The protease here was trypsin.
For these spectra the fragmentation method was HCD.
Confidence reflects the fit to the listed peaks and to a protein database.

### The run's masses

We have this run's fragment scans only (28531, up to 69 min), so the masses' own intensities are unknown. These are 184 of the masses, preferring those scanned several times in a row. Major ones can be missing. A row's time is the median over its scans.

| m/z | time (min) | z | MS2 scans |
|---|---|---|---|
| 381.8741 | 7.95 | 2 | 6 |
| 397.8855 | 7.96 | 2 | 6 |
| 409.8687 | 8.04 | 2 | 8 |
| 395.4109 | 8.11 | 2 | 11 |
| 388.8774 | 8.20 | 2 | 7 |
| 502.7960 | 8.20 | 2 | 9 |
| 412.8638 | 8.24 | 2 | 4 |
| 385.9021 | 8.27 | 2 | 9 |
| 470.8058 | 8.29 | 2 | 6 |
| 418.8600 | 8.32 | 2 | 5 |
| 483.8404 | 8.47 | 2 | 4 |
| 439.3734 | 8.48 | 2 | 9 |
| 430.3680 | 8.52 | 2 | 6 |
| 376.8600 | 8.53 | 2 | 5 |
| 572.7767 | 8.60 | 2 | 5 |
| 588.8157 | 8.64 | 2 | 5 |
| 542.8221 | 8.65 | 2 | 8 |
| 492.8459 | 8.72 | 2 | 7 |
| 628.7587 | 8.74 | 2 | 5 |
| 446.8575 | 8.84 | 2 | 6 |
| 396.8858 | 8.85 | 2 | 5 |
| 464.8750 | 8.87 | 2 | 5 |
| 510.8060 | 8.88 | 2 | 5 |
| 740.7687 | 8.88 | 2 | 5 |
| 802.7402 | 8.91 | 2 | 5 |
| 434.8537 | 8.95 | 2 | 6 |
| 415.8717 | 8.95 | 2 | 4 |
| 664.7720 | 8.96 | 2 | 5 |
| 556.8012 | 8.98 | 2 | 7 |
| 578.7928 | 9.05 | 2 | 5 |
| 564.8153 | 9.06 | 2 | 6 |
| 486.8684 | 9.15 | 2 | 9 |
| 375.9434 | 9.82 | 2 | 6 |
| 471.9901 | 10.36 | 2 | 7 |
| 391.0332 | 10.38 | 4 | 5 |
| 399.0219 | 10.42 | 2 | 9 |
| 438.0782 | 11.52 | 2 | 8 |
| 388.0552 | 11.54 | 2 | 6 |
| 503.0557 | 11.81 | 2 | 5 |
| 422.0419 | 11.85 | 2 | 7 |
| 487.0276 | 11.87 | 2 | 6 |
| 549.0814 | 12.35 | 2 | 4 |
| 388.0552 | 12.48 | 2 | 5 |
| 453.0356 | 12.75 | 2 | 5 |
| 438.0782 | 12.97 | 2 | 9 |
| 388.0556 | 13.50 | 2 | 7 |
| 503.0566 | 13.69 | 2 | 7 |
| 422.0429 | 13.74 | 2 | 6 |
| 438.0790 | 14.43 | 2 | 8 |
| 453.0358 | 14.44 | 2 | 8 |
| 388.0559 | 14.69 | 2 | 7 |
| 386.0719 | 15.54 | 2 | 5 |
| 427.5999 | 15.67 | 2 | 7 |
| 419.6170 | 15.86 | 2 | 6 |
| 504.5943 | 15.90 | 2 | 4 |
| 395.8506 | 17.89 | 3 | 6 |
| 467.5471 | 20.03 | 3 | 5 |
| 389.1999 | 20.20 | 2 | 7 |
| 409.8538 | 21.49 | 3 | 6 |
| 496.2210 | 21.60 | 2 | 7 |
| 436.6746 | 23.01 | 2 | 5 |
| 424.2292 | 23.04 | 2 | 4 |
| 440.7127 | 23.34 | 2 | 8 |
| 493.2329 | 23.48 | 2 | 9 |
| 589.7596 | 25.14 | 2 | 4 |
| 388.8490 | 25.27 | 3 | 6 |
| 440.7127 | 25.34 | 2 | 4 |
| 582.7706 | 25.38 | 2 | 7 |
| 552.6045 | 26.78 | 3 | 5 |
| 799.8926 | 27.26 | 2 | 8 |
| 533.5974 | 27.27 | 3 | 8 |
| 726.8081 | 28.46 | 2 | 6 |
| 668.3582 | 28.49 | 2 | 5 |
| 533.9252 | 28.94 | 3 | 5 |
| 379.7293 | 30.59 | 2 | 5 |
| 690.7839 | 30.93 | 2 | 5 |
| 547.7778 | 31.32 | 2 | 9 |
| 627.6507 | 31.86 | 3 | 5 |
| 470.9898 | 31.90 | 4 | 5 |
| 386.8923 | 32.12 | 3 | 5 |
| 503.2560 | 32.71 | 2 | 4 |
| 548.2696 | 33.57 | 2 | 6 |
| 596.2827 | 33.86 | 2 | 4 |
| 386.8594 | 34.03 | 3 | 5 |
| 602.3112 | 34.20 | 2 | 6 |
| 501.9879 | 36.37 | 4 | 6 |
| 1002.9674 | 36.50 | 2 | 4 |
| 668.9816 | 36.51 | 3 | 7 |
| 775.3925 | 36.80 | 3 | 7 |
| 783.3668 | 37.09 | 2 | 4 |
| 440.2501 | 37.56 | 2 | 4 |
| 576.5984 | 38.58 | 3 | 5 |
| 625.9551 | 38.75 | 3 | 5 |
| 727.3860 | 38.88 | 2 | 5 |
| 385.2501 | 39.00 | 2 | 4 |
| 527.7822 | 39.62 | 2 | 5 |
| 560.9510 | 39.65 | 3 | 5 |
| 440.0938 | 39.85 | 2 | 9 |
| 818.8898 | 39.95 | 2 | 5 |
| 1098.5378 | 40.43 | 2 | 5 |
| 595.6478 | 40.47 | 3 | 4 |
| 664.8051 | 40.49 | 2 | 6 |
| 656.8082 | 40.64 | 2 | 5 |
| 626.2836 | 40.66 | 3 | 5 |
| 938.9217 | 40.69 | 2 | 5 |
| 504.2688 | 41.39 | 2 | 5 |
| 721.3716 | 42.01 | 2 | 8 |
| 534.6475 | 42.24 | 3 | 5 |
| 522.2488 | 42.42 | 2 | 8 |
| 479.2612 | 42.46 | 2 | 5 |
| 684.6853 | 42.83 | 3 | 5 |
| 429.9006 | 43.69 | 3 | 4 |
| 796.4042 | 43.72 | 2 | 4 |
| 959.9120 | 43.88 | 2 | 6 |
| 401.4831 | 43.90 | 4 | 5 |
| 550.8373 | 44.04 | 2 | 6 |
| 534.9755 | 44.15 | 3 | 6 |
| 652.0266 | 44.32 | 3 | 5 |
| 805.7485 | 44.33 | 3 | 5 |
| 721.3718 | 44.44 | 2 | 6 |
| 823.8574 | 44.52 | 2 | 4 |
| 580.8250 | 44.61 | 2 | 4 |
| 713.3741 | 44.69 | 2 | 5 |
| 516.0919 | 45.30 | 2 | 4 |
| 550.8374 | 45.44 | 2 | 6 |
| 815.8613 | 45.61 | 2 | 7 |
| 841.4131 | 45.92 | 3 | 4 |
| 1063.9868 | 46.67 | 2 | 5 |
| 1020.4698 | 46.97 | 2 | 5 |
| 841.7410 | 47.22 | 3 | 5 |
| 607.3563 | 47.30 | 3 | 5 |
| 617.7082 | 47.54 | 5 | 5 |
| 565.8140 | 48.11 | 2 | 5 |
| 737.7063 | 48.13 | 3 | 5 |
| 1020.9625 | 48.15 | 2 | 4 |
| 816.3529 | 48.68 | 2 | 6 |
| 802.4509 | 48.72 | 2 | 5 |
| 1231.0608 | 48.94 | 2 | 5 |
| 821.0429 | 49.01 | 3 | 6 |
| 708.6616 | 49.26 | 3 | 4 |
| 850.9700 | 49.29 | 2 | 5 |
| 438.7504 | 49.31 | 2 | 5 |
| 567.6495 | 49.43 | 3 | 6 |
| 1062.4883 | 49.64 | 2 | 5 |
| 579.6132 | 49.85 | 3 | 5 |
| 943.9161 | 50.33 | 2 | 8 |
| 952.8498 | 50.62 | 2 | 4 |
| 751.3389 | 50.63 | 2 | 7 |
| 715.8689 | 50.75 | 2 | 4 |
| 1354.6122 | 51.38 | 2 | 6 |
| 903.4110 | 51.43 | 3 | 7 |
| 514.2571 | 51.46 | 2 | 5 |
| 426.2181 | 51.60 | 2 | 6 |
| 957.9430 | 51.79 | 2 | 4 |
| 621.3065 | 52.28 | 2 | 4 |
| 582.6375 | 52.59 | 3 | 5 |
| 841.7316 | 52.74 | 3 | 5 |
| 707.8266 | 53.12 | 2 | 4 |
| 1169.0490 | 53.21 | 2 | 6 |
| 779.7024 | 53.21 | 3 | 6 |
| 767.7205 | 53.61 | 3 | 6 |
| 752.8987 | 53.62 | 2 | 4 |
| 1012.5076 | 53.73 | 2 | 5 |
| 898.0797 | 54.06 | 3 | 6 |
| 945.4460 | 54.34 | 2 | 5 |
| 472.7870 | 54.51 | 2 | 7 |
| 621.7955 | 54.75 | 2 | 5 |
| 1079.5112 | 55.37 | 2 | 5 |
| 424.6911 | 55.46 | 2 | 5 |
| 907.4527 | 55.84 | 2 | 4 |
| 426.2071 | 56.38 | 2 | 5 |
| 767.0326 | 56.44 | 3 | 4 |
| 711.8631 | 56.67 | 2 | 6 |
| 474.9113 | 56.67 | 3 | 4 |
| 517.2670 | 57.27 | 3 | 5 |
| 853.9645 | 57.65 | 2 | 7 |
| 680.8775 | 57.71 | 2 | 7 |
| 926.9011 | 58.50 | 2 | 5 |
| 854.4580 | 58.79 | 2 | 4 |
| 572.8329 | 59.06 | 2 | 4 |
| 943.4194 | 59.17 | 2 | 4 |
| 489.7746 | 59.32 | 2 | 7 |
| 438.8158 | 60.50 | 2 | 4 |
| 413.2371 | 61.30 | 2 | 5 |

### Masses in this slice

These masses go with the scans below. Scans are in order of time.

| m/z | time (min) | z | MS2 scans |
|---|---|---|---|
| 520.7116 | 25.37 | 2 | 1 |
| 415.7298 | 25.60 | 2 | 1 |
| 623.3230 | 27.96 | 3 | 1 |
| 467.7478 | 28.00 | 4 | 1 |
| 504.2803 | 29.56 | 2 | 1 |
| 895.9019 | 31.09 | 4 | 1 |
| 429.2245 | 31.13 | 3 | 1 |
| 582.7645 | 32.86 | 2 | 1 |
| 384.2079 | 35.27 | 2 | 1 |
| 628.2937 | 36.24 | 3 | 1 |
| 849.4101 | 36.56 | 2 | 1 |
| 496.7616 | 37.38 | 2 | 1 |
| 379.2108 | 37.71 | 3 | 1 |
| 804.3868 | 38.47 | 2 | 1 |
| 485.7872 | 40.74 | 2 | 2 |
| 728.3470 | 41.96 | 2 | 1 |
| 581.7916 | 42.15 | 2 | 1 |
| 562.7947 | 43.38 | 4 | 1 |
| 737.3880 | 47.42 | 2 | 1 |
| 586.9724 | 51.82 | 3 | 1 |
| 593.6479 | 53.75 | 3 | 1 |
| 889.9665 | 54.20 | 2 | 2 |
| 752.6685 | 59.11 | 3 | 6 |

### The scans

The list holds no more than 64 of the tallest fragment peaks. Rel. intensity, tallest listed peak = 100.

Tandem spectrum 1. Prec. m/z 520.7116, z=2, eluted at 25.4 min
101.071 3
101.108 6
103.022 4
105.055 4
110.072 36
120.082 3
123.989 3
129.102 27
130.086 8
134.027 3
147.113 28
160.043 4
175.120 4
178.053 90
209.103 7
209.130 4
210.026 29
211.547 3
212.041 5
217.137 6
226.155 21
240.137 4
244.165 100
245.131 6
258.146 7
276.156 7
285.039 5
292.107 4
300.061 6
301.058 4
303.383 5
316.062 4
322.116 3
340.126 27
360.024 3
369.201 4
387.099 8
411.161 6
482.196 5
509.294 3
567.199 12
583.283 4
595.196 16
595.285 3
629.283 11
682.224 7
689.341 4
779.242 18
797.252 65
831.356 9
Proposed peptides:
1) C(+39.99)GDAAHSDPK (prob. 0.40)
Fragment ions: 101.108 is K immonium; 110.072 is H immonium; 129.102 is y1-H2O; 130.086 is y1-NH3; 147.113 is y1; 209.103 is internal-AH; 226.155 is y2-H2O; 244.165 is y2; 316.062 is b3; 322.116 is internal-HSD-H2O; 340.126 is internal-HSD; 387.099 is b4; 411.161 is internal-AHSD; 567.199 is a6; 583.283 is y5; 595.196 is b6; 682.224 is b7; 779.242 is b8-H2O; 797.252 is b8

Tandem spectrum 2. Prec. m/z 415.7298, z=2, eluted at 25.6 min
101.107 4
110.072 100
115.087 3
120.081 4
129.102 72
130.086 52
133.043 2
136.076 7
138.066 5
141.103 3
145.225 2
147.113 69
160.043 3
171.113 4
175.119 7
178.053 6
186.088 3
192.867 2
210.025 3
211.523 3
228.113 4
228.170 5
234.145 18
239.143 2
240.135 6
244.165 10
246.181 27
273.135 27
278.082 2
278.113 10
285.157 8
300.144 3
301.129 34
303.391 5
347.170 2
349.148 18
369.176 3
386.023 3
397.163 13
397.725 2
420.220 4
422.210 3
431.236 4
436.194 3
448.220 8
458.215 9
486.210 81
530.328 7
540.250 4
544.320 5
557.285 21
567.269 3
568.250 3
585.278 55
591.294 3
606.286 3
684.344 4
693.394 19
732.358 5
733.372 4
Proposed peptides:
1) HYNAVVK (prob. 0.99)
Fragment ions: 101.107 is K immonium; 110.072 is H immonium; 129.102 is y1-H2O; 130.086 is y1-NH3; 136.076 is Y immonium; 147.113 is y1; 171.113 is internal-AV; 186.088 is internal-NA; 228.170 is y2-H2O; 246.181 is y2; 273.135 is a2; 278.113 is internal-YN; 285.157 is internal-NAV; 301.129 is b2; 349.148 is internal-YNA; 397.163 is b3-H2O; 448.220 is internal-YNAV; 458.215 is a4; 486.210 is b4; 530.328 is y5; 557.285 is a5; 567.269 is b5-H2O; 568.250 is b5-NH3; 585.278 is b5; 684.344 is b6; 693.394 is y6

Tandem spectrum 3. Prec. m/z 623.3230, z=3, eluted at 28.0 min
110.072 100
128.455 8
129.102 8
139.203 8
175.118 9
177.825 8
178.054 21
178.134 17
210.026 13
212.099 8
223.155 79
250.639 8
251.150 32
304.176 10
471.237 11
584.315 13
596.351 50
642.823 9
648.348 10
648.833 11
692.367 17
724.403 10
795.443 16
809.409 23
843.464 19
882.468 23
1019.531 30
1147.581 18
Proposed peptides:
1) HIAYVHQHSAQPPGAVR (prob. 0.90)
Fragment ions: 110.072 is H immonium; 175.118 is y1; 223.155 is a2; 251.150 is b2; 304.176 is b3-H2O; 584.315 is b5; 596.351 is y6; 642.823 is y12(2+); 692.367 is y13(2+); 724.403 is y7; 795.443 is y8; 809.409 is y15(2+); 882.468 is y9; 1019.531 is y10; 1147.581 is y11

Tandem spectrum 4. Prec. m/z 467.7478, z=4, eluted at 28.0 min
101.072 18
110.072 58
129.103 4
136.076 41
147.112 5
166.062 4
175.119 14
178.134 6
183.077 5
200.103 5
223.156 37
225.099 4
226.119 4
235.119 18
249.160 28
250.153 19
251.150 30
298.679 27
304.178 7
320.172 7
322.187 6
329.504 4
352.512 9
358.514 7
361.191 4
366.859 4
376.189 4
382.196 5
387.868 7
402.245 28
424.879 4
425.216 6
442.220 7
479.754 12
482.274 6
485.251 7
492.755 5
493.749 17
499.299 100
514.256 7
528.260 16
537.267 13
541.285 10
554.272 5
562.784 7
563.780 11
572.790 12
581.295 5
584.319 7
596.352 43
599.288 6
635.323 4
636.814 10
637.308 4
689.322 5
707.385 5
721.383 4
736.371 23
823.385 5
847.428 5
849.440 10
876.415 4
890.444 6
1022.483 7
Same neutral mass as scan 3, in a different charge state and at about the same time. Shared peaks include scan 3's b2, b5, y1 and y6.
Proposed peptides:
1) HIAYVHQHSAQPPGAVR (prob. 0.99)
Fragment ions: 101.072 is Q immonium; 110.072 is H immonium; 136.076 is Y immonium; 175.119 is y1; 200.103 is internal-AQ; 223.156 is a2; 225.099 is internal-HS; 226.119 is internal-QP; 250.153 is y5(2+); 251.150 is b2; 298.679 is y6(2+); 304.178 is b3-H2O; 322.187 is b3; 329.504 is b8(3+); 358.514 is b9(3+); 361.191 is b6(2+); 382.196 is b10(3+); 402.245 is y4; 424.879 is b11(3+); 425.216 is b11(3+)+i; 482.274 is y5-NH3; 485.251 is b4; 493.749 is b8(2+); 499.299 is y5; 528.260 is b9-H2O(2+); 537.267 is b9(2+); 563.780 is b10-H2O(2+); 572.790 is b10(2+); 584.319 is b5; 596.352 is y6; 636.814 is b11(2+); 707.385 is y7-NH3; 721.383 is b6; 847.428 is b16(2+); 849.440 is b7

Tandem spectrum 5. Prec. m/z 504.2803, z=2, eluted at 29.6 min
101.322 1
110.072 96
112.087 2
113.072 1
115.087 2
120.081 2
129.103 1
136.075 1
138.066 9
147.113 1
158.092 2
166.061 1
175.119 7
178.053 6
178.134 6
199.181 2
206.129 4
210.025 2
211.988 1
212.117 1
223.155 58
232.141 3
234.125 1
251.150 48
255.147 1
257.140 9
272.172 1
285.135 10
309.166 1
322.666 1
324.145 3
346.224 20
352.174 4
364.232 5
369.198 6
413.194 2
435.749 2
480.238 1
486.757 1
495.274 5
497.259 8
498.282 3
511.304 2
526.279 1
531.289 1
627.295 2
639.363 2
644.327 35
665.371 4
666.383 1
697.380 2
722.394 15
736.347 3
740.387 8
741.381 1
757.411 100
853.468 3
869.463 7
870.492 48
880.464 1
Proposed peptides:
1) HLLFQHGR (prob. 0.99)
Fragment ions: 110.072 is H immonium; 112.087 is R-NH3 immonium; 120.081 is F immonium; 158.092 is y1-NH3; 175.119 is y1; 223.155 is a2; 232.141 is y2; 251.150 is b2; 322.666 is y5(2+); 346.224 is b3-H2O; 352.174 is y3-NH3; 364.232 is b3; 369.198 is y3; 413.194 is internal-FQH; 435.749 is y7(2+); 480.238 is y4-NH3; 495.274 is precursor-H2O(2+); 497.259 is y4; 511.304 is b4; 526.279 is internal-LFQH; 627.295 is y5-NH3; 639.363 is b5; 644.327 is y5; 740.387 is y6-NH3; 757.411 is y6; 853.468 is y7-NH3; 870.492 is y7

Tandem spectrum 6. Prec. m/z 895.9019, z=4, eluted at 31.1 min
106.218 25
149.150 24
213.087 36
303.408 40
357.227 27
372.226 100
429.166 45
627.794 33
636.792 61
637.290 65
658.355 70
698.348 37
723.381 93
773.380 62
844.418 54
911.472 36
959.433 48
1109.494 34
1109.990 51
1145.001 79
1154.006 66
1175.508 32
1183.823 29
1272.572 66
Proposed peptides:
1) TVRPEDVNQQEEGSPHEDTSAPDTDADGTQPQK at M+2 (prob. 0.90)
Fragment ions: 213.087 is internal-PD; 357.227 is b3; 372.226 is y3; 627.794 is y12-H2O(2+); 636.792 is y12(2+); 637.290 is y12(2+)+i; 658.355 is y6; 698.348 is b6; 773.380 is y7; 844.418 is y8; 911.472 is b8; 959.433 is y9; 1109.494 is b20-H2O(2+); 1109.990 is b20-NH3(2+); 1145.001 is b21-H2O(2+); 1154.006 is b21(2+); 1175.508 is y11; 1272.572 is y12

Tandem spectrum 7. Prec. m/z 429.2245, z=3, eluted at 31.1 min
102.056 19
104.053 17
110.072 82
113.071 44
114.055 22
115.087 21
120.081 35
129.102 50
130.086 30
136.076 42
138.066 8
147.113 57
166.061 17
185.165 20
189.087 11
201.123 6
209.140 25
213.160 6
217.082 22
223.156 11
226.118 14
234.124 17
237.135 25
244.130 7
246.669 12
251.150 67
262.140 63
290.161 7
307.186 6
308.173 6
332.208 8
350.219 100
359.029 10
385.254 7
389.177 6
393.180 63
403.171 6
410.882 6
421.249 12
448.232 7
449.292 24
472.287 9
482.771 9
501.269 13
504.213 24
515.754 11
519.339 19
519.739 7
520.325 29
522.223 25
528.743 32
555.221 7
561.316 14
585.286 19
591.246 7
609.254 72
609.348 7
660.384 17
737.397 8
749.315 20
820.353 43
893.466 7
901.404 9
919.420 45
Proposed peptides:
1) GTYAGVQHSPLR (prob. 0.35)
Fragment ions: 110.072 is H immonium; 136.076 is Y immonium; 385.254 is y3; 393.180 is b4; 472.287 is y4; 482.771 is y9(2+); 609.348 is y5; 737.397 is y6; 901.404 is b9

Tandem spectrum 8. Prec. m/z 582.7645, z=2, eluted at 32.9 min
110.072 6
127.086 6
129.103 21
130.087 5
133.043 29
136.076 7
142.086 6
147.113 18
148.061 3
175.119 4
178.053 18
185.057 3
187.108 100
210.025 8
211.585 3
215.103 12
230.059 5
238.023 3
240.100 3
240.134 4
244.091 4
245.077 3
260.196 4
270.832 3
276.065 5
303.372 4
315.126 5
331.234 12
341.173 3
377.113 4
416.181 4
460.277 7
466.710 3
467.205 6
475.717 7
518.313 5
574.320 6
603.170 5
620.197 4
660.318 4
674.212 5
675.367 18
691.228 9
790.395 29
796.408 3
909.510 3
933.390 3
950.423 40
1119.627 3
Proposed peptides:
1) DVC(+57.02)DTNEALK (prob. 0.99)
Fragment ions: 129.103 is y1-H2O; 130.087 is y1-NH3; 133.043 is C(cam) immonium; 147.113 is y1; 187.108 is a2; 215.103 is b2; 244.091 is internal-NE; 260.196 is y2; 276.065 is internal-C(+57.02)D; 331.234 is y3; 377.113 is internal-C(+57.02)DT; 416.181 is internal-TNEA; 460.277 is y4; 466.710 is y8-H2O(2+); 467.205 is y8-NH3(2+); 475.717 is y8(2+); 574.320 is y5; 675.367 is y6; 790.395 is y7; 950.423 is y8

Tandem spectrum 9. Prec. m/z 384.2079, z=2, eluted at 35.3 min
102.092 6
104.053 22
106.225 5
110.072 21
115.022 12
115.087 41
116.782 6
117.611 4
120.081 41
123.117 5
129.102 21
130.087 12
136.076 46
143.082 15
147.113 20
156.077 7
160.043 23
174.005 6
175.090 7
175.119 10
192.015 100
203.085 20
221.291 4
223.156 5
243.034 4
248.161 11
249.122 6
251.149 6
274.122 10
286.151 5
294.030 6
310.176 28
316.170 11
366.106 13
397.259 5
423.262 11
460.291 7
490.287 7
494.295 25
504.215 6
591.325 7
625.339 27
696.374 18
Proposed peptides:
1) AAMALYK (prob. 0.99)
Fragment ions: 104.053 is M immonium; 115.087 is a2; 129.102 is y1-H2O; 130.087 is y1-NH3; 136.076 is Y immonium; 143.082 is b2; 147.113 is y1; 175.090 is internal-AM-CO; 203.085 is internal-AM; 274.122 is b3; 310.176 is y2; 316.170 is internal-MAL; 423.262 is y3; 494.295 is y4; 625.339 is y5; 696.374 is y6

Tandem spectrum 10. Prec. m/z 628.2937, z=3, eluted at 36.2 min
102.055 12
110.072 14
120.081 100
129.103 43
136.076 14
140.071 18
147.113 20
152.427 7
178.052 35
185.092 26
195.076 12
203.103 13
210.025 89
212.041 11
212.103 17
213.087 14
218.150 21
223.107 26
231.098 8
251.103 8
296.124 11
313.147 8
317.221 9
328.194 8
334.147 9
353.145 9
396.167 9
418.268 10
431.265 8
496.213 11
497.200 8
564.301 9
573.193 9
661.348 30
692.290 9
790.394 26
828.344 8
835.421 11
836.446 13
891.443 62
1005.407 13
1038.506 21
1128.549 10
Proposed peptides:
1) ETTGSGPNTFTENETVAK (prob. 0.99)
Fragment ions: 102.055 is a1; 120.081 is F immonium; 129.103 is y1-H2O; 147.113 is y1; 203.103 is a2; 212.103 is internal-PN; 213.087 is b2-H2O; 218.150 is y2; 231.098 is b2; 317.221 is y3; 418.268 is y4; 661.348 is y6; 790.394 is y7; 828.344 is b9-NH3; 891.443 is y8; 1038.506 is y9

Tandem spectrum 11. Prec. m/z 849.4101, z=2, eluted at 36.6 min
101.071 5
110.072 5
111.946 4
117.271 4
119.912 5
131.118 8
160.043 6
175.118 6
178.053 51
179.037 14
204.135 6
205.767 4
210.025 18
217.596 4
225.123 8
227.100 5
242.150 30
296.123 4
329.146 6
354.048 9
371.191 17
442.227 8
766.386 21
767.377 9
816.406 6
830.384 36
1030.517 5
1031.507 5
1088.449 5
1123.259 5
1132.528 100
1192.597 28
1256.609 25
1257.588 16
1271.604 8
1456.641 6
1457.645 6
Proposed peptides:
1) LQEAPESIPQGEM(+15.99)PR (prob. 0.90)
Fragment ions: 101.071 is Q immonium; 175.118 is y1; 225.123 is b2-NH3; 242.150 is b2; 329.146 is internal-QEA; 371.191 is b3; 442.227 is b4; 766.386 is y7-CH4SO; 830.384 is y7; 1030.517 is y9; 1192.597 is y11-CH4SO; 1256.609 is y11

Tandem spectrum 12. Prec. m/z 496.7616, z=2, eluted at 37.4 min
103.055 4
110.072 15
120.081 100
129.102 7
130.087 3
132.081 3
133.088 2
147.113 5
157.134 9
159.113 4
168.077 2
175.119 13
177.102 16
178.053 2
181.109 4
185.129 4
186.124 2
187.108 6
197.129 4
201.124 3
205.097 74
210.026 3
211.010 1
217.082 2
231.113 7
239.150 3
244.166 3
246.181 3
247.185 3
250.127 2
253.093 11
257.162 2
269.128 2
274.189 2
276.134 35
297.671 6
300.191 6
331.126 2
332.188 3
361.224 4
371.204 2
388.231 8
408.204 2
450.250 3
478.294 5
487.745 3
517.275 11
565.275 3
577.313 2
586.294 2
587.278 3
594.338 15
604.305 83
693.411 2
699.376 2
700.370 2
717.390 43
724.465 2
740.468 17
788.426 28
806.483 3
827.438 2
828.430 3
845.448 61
Proposed peptides:
1) FGALSENVR (prob. 0.99)
Fragment ions: 120.081 is F immonium; 157.134 is internal-AL-CO; 175.119 is y1; 177.102 is a2; 185.129 is internal-AL; 201.124 is internal-LS; 205.097 is b2; 217.082 is internal-SE; 257.162 is y2-NH3; 274.189 is y2; 276.134 is b3; 331.126 is internal-SEN; 371.204 is b4-H2O; 388.231 is y3; 517.275 is y4; 586.294 is y5-H2O; 587.278 is b6-H2O; 604.305 is y5; 699.376 is y6-H2O; 717.390 is y6; 788.426 is y7; 827.438 is y8-H2O; 845.448 is y8

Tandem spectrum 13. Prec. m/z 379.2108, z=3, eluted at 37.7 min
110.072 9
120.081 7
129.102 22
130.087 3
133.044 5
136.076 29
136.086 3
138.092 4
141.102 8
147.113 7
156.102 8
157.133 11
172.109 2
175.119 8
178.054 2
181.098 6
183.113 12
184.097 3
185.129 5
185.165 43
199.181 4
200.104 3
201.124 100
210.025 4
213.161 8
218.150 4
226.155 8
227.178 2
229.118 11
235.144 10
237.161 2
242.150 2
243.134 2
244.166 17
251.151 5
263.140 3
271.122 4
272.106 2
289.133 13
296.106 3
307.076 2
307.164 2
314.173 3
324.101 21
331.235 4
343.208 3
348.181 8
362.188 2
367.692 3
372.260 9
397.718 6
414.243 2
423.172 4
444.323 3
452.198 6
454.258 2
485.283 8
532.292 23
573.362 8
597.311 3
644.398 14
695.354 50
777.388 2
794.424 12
Proposed peptides:
1) DLLVYC(+57.02)KPK (prob. 0.99)
Fragment ions: 129.102 is y1-H2O; 130.087 is y1-NH3; 133.044 is C(cam) immonium; 136.076 is Y immonium; 147.113 is y1; 185.165 is internal-LV-CO; 201.124 is a2; 213.161 is internal-LV; 226.155 is y2-H2O; 229.118 is b2; 235.144 is internal-VY-CO; 244.166 is y2; 263.140 is internal-VY; 289.133 is internal-C(+57.02)K; 296.106 is internal-YC(+57.02)-CO; 324.101 is internal-YC(+57.02); 348.181 is y5(2+); 372.260 is y3; 397.718 is y6(2+); 423.172 is internal-VYC(+57.02); 452.198 is internal-YC(+57.02)K; 454.258 is y7(2+); 532.292 is y4; 695.354 is y5; 794.424 is y6

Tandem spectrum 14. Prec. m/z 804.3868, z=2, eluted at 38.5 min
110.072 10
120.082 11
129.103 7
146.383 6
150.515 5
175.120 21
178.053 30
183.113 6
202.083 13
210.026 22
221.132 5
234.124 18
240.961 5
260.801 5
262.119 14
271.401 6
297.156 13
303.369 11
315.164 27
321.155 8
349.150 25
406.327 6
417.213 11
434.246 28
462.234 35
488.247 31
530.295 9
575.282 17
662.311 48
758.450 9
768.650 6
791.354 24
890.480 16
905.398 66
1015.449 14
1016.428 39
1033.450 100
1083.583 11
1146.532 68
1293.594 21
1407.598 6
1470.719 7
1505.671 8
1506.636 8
Proposed peptides:
1) ISNFIQNESSPSER (prob. 0.99)
Fragment ions: 120.082 is F immonium; 175.120 is y1; 183.113 is b2-H2O; 202.083 is internal-SN; 234.124 is internal-NF-CO; 262.119 is internal-NF; 297.156 is b3-H2O; 315.164 is b3; 349.150 is internal-SNF; 462.234 is b4; 488.247 is y4; 575.282 is y5; 662.311 is y6; 791.354 is y7; 905.398 is y8; 1015.449 is y9-H2O; 1016.428 is y9-NH3; 1033.450 is y9; 1146.532 is y10; 1293.594 is y11

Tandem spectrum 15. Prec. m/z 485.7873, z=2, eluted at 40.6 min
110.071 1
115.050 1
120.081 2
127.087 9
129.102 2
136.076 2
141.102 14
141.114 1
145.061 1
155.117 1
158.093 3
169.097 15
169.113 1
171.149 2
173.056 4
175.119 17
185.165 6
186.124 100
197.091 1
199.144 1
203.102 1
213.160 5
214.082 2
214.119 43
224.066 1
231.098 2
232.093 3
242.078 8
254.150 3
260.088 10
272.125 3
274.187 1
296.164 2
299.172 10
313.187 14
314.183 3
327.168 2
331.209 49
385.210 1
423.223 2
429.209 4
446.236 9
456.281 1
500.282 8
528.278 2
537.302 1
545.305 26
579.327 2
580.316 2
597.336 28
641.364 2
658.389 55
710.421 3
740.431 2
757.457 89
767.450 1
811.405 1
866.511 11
Proposed peptides:
1) NVVLVDGVR (prob. 0.99)
Fragment ions: 145.061 is internal-DG-CO; 158.093 is y1-NH3; 171.149 is internal-VV-CO; 173.056 is internal-DG; 175.119 is y1; 185.165 is internal-VL-CO; 186.124 is a2; 197.091 is b2-NH3; 199.144 is internal-VV; 213.160 is internal-VL; 214.119 is b2; 272.125 is internal-VDG; 274.187 is y2; 296.164 is b3-NH3; 313.187 is b3; 314.183 is y3-NH3; 331.209 is y3; 385.210 is internal-LVDG; 429.209 is y4-NH3; 446.236 is y4; 528.278 is y5-NH3; 545.305 is y5; 641.364 is y6-NH3; 658.389 is y6; 740.431 is y7-NH3; 757.457 is y7

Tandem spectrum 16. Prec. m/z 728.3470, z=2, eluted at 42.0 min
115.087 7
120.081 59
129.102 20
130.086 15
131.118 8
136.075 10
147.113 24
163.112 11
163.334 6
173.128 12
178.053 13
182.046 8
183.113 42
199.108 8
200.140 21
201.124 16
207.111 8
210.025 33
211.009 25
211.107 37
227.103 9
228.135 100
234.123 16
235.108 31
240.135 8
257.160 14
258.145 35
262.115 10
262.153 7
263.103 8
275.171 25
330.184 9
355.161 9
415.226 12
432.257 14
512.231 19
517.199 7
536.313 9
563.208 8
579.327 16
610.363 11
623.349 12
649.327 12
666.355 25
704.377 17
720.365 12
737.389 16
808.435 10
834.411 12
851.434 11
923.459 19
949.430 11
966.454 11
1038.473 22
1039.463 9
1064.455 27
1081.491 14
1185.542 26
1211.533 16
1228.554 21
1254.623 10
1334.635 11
Proposed peptides:
1) LNFDDNASFR(+0.98)QK (prob. 0.90)
Fragment ions: 120.081 is F immonium; 129.102 is y1-H2O; 130.086 is y1-NH3; 147.113 is y1; 200.140 is a2; 207.111 is internal-SF-CO; 211.107 is b2-NH3; 228.135 is b2; 235.108 is internal-SF; 257.160 is y2-H2O; 258.145 is y2-NH3; 263.103 is internal-FD; 275.171 is y2; 415.226 is y3-NH3; 432.257 is y3; 579.327 is y4; 649.327 is y5-NH3; 666.355 is y5; 720.365 is y6-NH3; 737.389 is y6; 834.411 is y7-NH3; 851.434 is y7; 949.430 is y8-NH3; 966.454 is y8; 1064.455 is y9-NH3; 1081.491 is y9; 1211.533 is y10-NH3; 1228.554 is y10

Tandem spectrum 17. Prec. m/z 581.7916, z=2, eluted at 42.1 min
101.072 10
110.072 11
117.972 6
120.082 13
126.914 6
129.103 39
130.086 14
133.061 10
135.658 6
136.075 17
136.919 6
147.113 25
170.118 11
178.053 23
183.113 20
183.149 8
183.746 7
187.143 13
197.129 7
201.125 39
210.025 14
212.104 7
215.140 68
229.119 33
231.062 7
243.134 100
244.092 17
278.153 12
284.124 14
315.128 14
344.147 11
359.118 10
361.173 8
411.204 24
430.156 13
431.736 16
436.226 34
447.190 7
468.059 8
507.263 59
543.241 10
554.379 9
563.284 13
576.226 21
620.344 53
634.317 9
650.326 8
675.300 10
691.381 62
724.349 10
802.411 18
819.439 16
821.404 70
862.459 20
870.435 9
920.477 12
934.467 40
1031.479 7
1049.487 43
Proposed peptides:
1) LDDQAIASAMK (prob. 0.99)
Fragment ions: 101.072 is Q immonium; 129.103 is y1-H2O; 130.086 is y1-NH3; 147.113 is y1; 201.125 is a2; 229.119 is b2; 278.153 is y2; 315.128 is internal-DQA; 344.147 is b3; 359.118 is internal-DDQ; 430.156 is internal-DDQA; 436.226 is y4; 507.263 is y5; 543.241 is b5; 620.344 is y6; 691.381 is y7; 802.411 is y8-NH3; 819.439 is y8; 934.467 is y9; 1031.479 is y10-H2O; 1049.487 is y10

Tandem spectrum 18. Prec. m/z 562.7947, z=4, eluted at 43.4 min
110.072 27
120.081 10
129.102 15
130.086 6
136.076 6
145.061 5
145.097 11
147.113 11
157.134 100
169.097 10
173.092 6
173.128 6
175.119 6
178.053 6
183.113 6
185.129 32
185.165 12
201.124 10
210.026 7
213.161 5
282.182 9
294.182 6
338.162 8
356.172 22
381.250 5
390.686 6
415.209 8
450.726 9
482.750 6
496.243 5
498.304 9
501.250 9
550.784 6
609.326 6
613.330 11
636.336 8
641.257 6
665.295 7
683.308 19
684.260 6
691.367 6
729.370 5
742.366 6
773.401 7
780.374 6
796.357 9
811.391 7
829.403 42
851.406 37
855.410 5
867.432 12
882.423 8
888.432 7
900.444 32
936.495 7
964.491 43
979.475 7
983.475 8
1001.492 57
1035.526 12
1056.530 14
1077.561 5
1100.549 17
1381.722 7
Proposed peptides:
1) ALAFHPTEPALVTASEDHTLK (prob. 0.99)
Fragment ions: 110.072 is H immonium; 120.081 is F immonium; 129.102 is y1-H2O; 130.086 is y1-NH3; 145.097 is internal-TA-CO; 147.113 is y1; 157.134 is a2; 169.097 is internal-PA; 173.092 is internal-TA; 173.128 is internal-VT-CO; 183.113 is internal-VT-H2O; 185.129 is b2; 185.165 is internal-LV-CO; 201.124 is internal-VT; 213.161 is internal-LV; 282.182 is internal-PAL; 356.172 is internal-AFH; 381.250 is internal-PALV; 415.209 is y7(2+); 450.726 is y8(2+); 482.750 is b9(2+); 496.243 is internal-PTEPA; 498.304 is y4; 501.250 is y9(2+); 550.784 is y10(2+); 609.326 is internal-PTEPAL; 613.330 is y5; 691.367 is y13(2+); 742.366 is y6; 811.391 is y7-H2O; 829.403 is y7; 867.432 is b8; 882.423 is y8-H2O; 900.444 is y8; 936.495 is a9; 964.491 is b9; 983.475 is y9-H2O; 1001.492 is y9; 1035.526 is b10; 1100.549 is y10; 1381.722 is y13

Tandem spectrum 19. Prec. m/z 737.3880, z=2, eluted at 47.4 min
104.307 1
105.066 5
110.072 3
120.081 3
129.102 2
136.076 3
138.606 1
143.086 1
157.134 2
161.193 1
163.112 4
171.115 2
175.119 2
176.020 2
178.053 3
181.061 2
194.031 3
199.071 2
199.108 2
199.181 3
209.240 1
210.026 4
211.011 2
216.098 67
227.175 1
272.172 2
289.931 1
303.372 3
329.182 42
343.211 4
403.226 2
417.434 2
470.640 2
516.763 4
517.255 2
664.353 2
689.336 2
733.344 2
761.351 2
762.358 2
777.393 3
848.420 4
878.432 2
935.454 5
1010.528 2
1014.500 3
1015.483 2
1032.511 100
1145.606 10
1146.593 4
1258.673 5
Proposed peptides:
1) SQIIPSAASFEAPR (prob. 0.99)
Fragment ions: 120.081 is F immonium; 175.119 is y1; 199.071 is b2-NH3; 199.181 is internal-II-CO; 216.098 is b2; 227.175 is internal-II; 272.172 is y2; 329.182 is b3; 343.211 is y3; 516.763 is y10(2+); 689.336 is y6-NH3; 777.393 is y7; 848.420 is y8; 935.454 is y9; 1014.500 is y10-H2O; 1015.483 is y10-NH3; 1032.511 is y10; 1145.606 is y11; 1258.673 is y12

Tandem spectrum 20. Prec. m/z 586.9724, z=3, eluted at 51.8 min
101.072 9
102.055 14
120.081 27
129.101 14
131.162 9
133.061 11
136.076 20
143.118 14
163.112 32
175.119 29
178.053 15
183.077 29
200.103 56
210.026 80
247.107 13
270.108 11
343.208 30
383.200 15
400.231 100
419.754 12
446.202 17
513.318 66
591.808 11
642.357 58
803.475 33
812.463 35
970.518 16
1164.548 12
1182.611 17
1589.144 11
Proposed peptides:
1) AQYTLPDGTGLEIGPAR (prob. 0.99)
Fragment ions: 101.072 is Q immonium; 102.055 is E immonium; 136.076 is Y immonium; 175.119 is y1; 183.077 is b2-NH3; 200.103 is b2; 270.108 is internal-PDG; 343.208 is y3; 383.200 is y4-NH3; 400.231 is y4; 446.202 is b4-H2O; 513.318 is y5; 591.808 is y12(2+); 642.357 is y6; 812.463 is y8; 1182.611 is y12

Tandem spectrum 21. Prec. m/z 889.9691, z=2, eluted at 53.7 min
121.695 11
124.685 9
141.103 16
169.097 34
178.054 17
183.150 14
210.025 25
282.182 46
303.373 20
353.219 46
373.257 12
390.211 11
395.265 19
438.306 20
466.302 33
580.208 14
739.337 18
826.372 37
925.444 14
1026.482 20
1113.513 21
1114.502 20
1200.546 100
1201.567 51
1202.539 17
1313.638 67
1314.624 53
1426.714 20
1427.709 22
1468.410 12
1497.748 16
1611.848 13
Proposed peptides:
1) APLALLSSTVSGYEGTGR (prob. 0.99)
Fragment ions: 141.103 is a2; 169.097 is b2; 282.182 is b3; 353.219 is b4; 390.211 is y4; 395.265 is internal-PLAL; 438.306 is a5; 466.302 is b5; 739.337 is y7; 826.372 is y8; 925.444 is y9; 1026.482 is y10; 1113.513 is y11; 1200.546 is y12; 1313.638 is y13; 1426.714 is y14; 1427.709 is y14+i; 1497.748 is y15

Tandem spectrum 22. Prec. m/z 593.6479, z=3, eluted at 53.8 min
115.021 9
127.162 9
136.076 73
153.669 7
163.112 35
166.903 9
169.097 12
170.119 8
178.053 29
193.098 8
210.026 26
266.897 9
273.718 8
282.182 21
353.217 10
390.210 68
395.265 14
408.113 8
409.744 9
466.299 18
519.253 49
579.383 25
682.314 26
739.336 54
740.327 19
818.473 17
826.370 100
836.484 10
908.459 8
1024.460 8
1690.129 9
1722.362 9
Same neutral mass as scan 21, at another charge and at about the same time. Recurring here: scan 21's b2, b3, b4, b5, y4, y7 and y8.
Proposed peptides:
1) APLALLSSTVSGYEGTGR (prob. 0.99)
Fragment ions: 136.076 is Y immonium; 169.097 is b2; 282.182 is b3; 353.217 is b4; 390.210 is y4; 395.265 is internal-PLAL; 466.299 is b5; 519.253 is y5; 579.383 is b6; 682.314 is y6; 739.336 is y7; 826.370 is y8; 836.484 is b9-H2O

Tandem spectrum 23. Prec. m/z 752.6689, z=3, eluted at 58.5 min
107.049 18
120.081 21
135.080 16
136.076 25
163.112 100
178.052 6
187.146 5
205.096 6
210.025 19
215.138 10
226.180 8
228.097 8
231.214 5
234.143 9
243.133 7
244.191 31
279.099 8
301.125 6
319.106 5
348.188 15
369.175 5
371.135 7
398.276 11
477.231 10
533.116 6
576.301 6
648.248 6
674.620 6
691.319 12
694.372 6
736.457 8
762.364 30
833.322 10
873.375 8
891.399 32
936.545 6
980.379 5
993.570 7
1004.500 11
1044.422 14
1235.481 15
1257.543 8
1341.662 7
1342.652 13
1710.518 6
Proposed peptides: no reliable match

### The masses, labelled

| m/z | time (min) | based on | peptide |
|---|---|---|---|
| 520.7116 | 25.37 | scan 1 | C(+39.99)GDAAHSDPK (only a guess) |
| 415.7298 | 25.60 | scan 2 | HYNAVVK |
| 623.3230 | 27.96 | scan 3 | HIAYVHQHSAQPPGAVR |
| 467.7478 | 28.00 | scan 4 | HIAYVHQHSAQPPGAVR |
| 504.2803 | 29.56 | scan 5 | HLLFQHGR |
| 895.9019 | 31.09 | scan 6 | TVRPEDVNQQEEGSPHEDTSAPDTDADGTQPQK at M+2 |
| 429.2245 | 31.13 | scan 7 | GTYAGVQHSPLR (only a guess) |
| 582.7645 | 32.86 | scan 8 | DVC(+57.02)DTNEALK |
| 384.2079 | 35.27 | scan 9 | AAMALYK |
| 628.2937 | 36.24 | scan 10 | ETTGSGPNTFTENETVAK |
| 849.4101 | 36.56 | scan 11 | LQEAPESIPQGEM(+15.99)PR |
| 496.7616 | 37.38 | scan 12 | FGALSENVR |
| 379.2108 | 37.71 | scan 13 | DLLVYC(+57.02)KPK |
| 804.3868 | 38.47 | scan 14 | ISNFIQNESSPSER |
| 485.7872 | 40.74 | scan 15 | NVVLVDGVR |
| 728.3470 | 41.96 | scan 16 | LNFDDNASFR(+0.98)QK |
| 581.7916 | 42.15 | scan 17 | LDDQAIASAMK |
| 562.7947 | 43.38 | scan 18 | ALAFHPTEPALVTASEDHTLK |
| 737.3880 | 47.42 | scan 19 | SQIIPSAASFEAPR |
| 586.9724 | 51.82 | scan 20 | AQYTLPDGTGLEIGPAR |
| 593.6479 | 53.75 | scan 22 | APLALLSSTVSGYEGTGR |
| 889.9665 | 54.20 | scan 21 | APLALLSSTVSGYEGTGR |
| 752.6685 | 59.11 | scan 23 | unknown |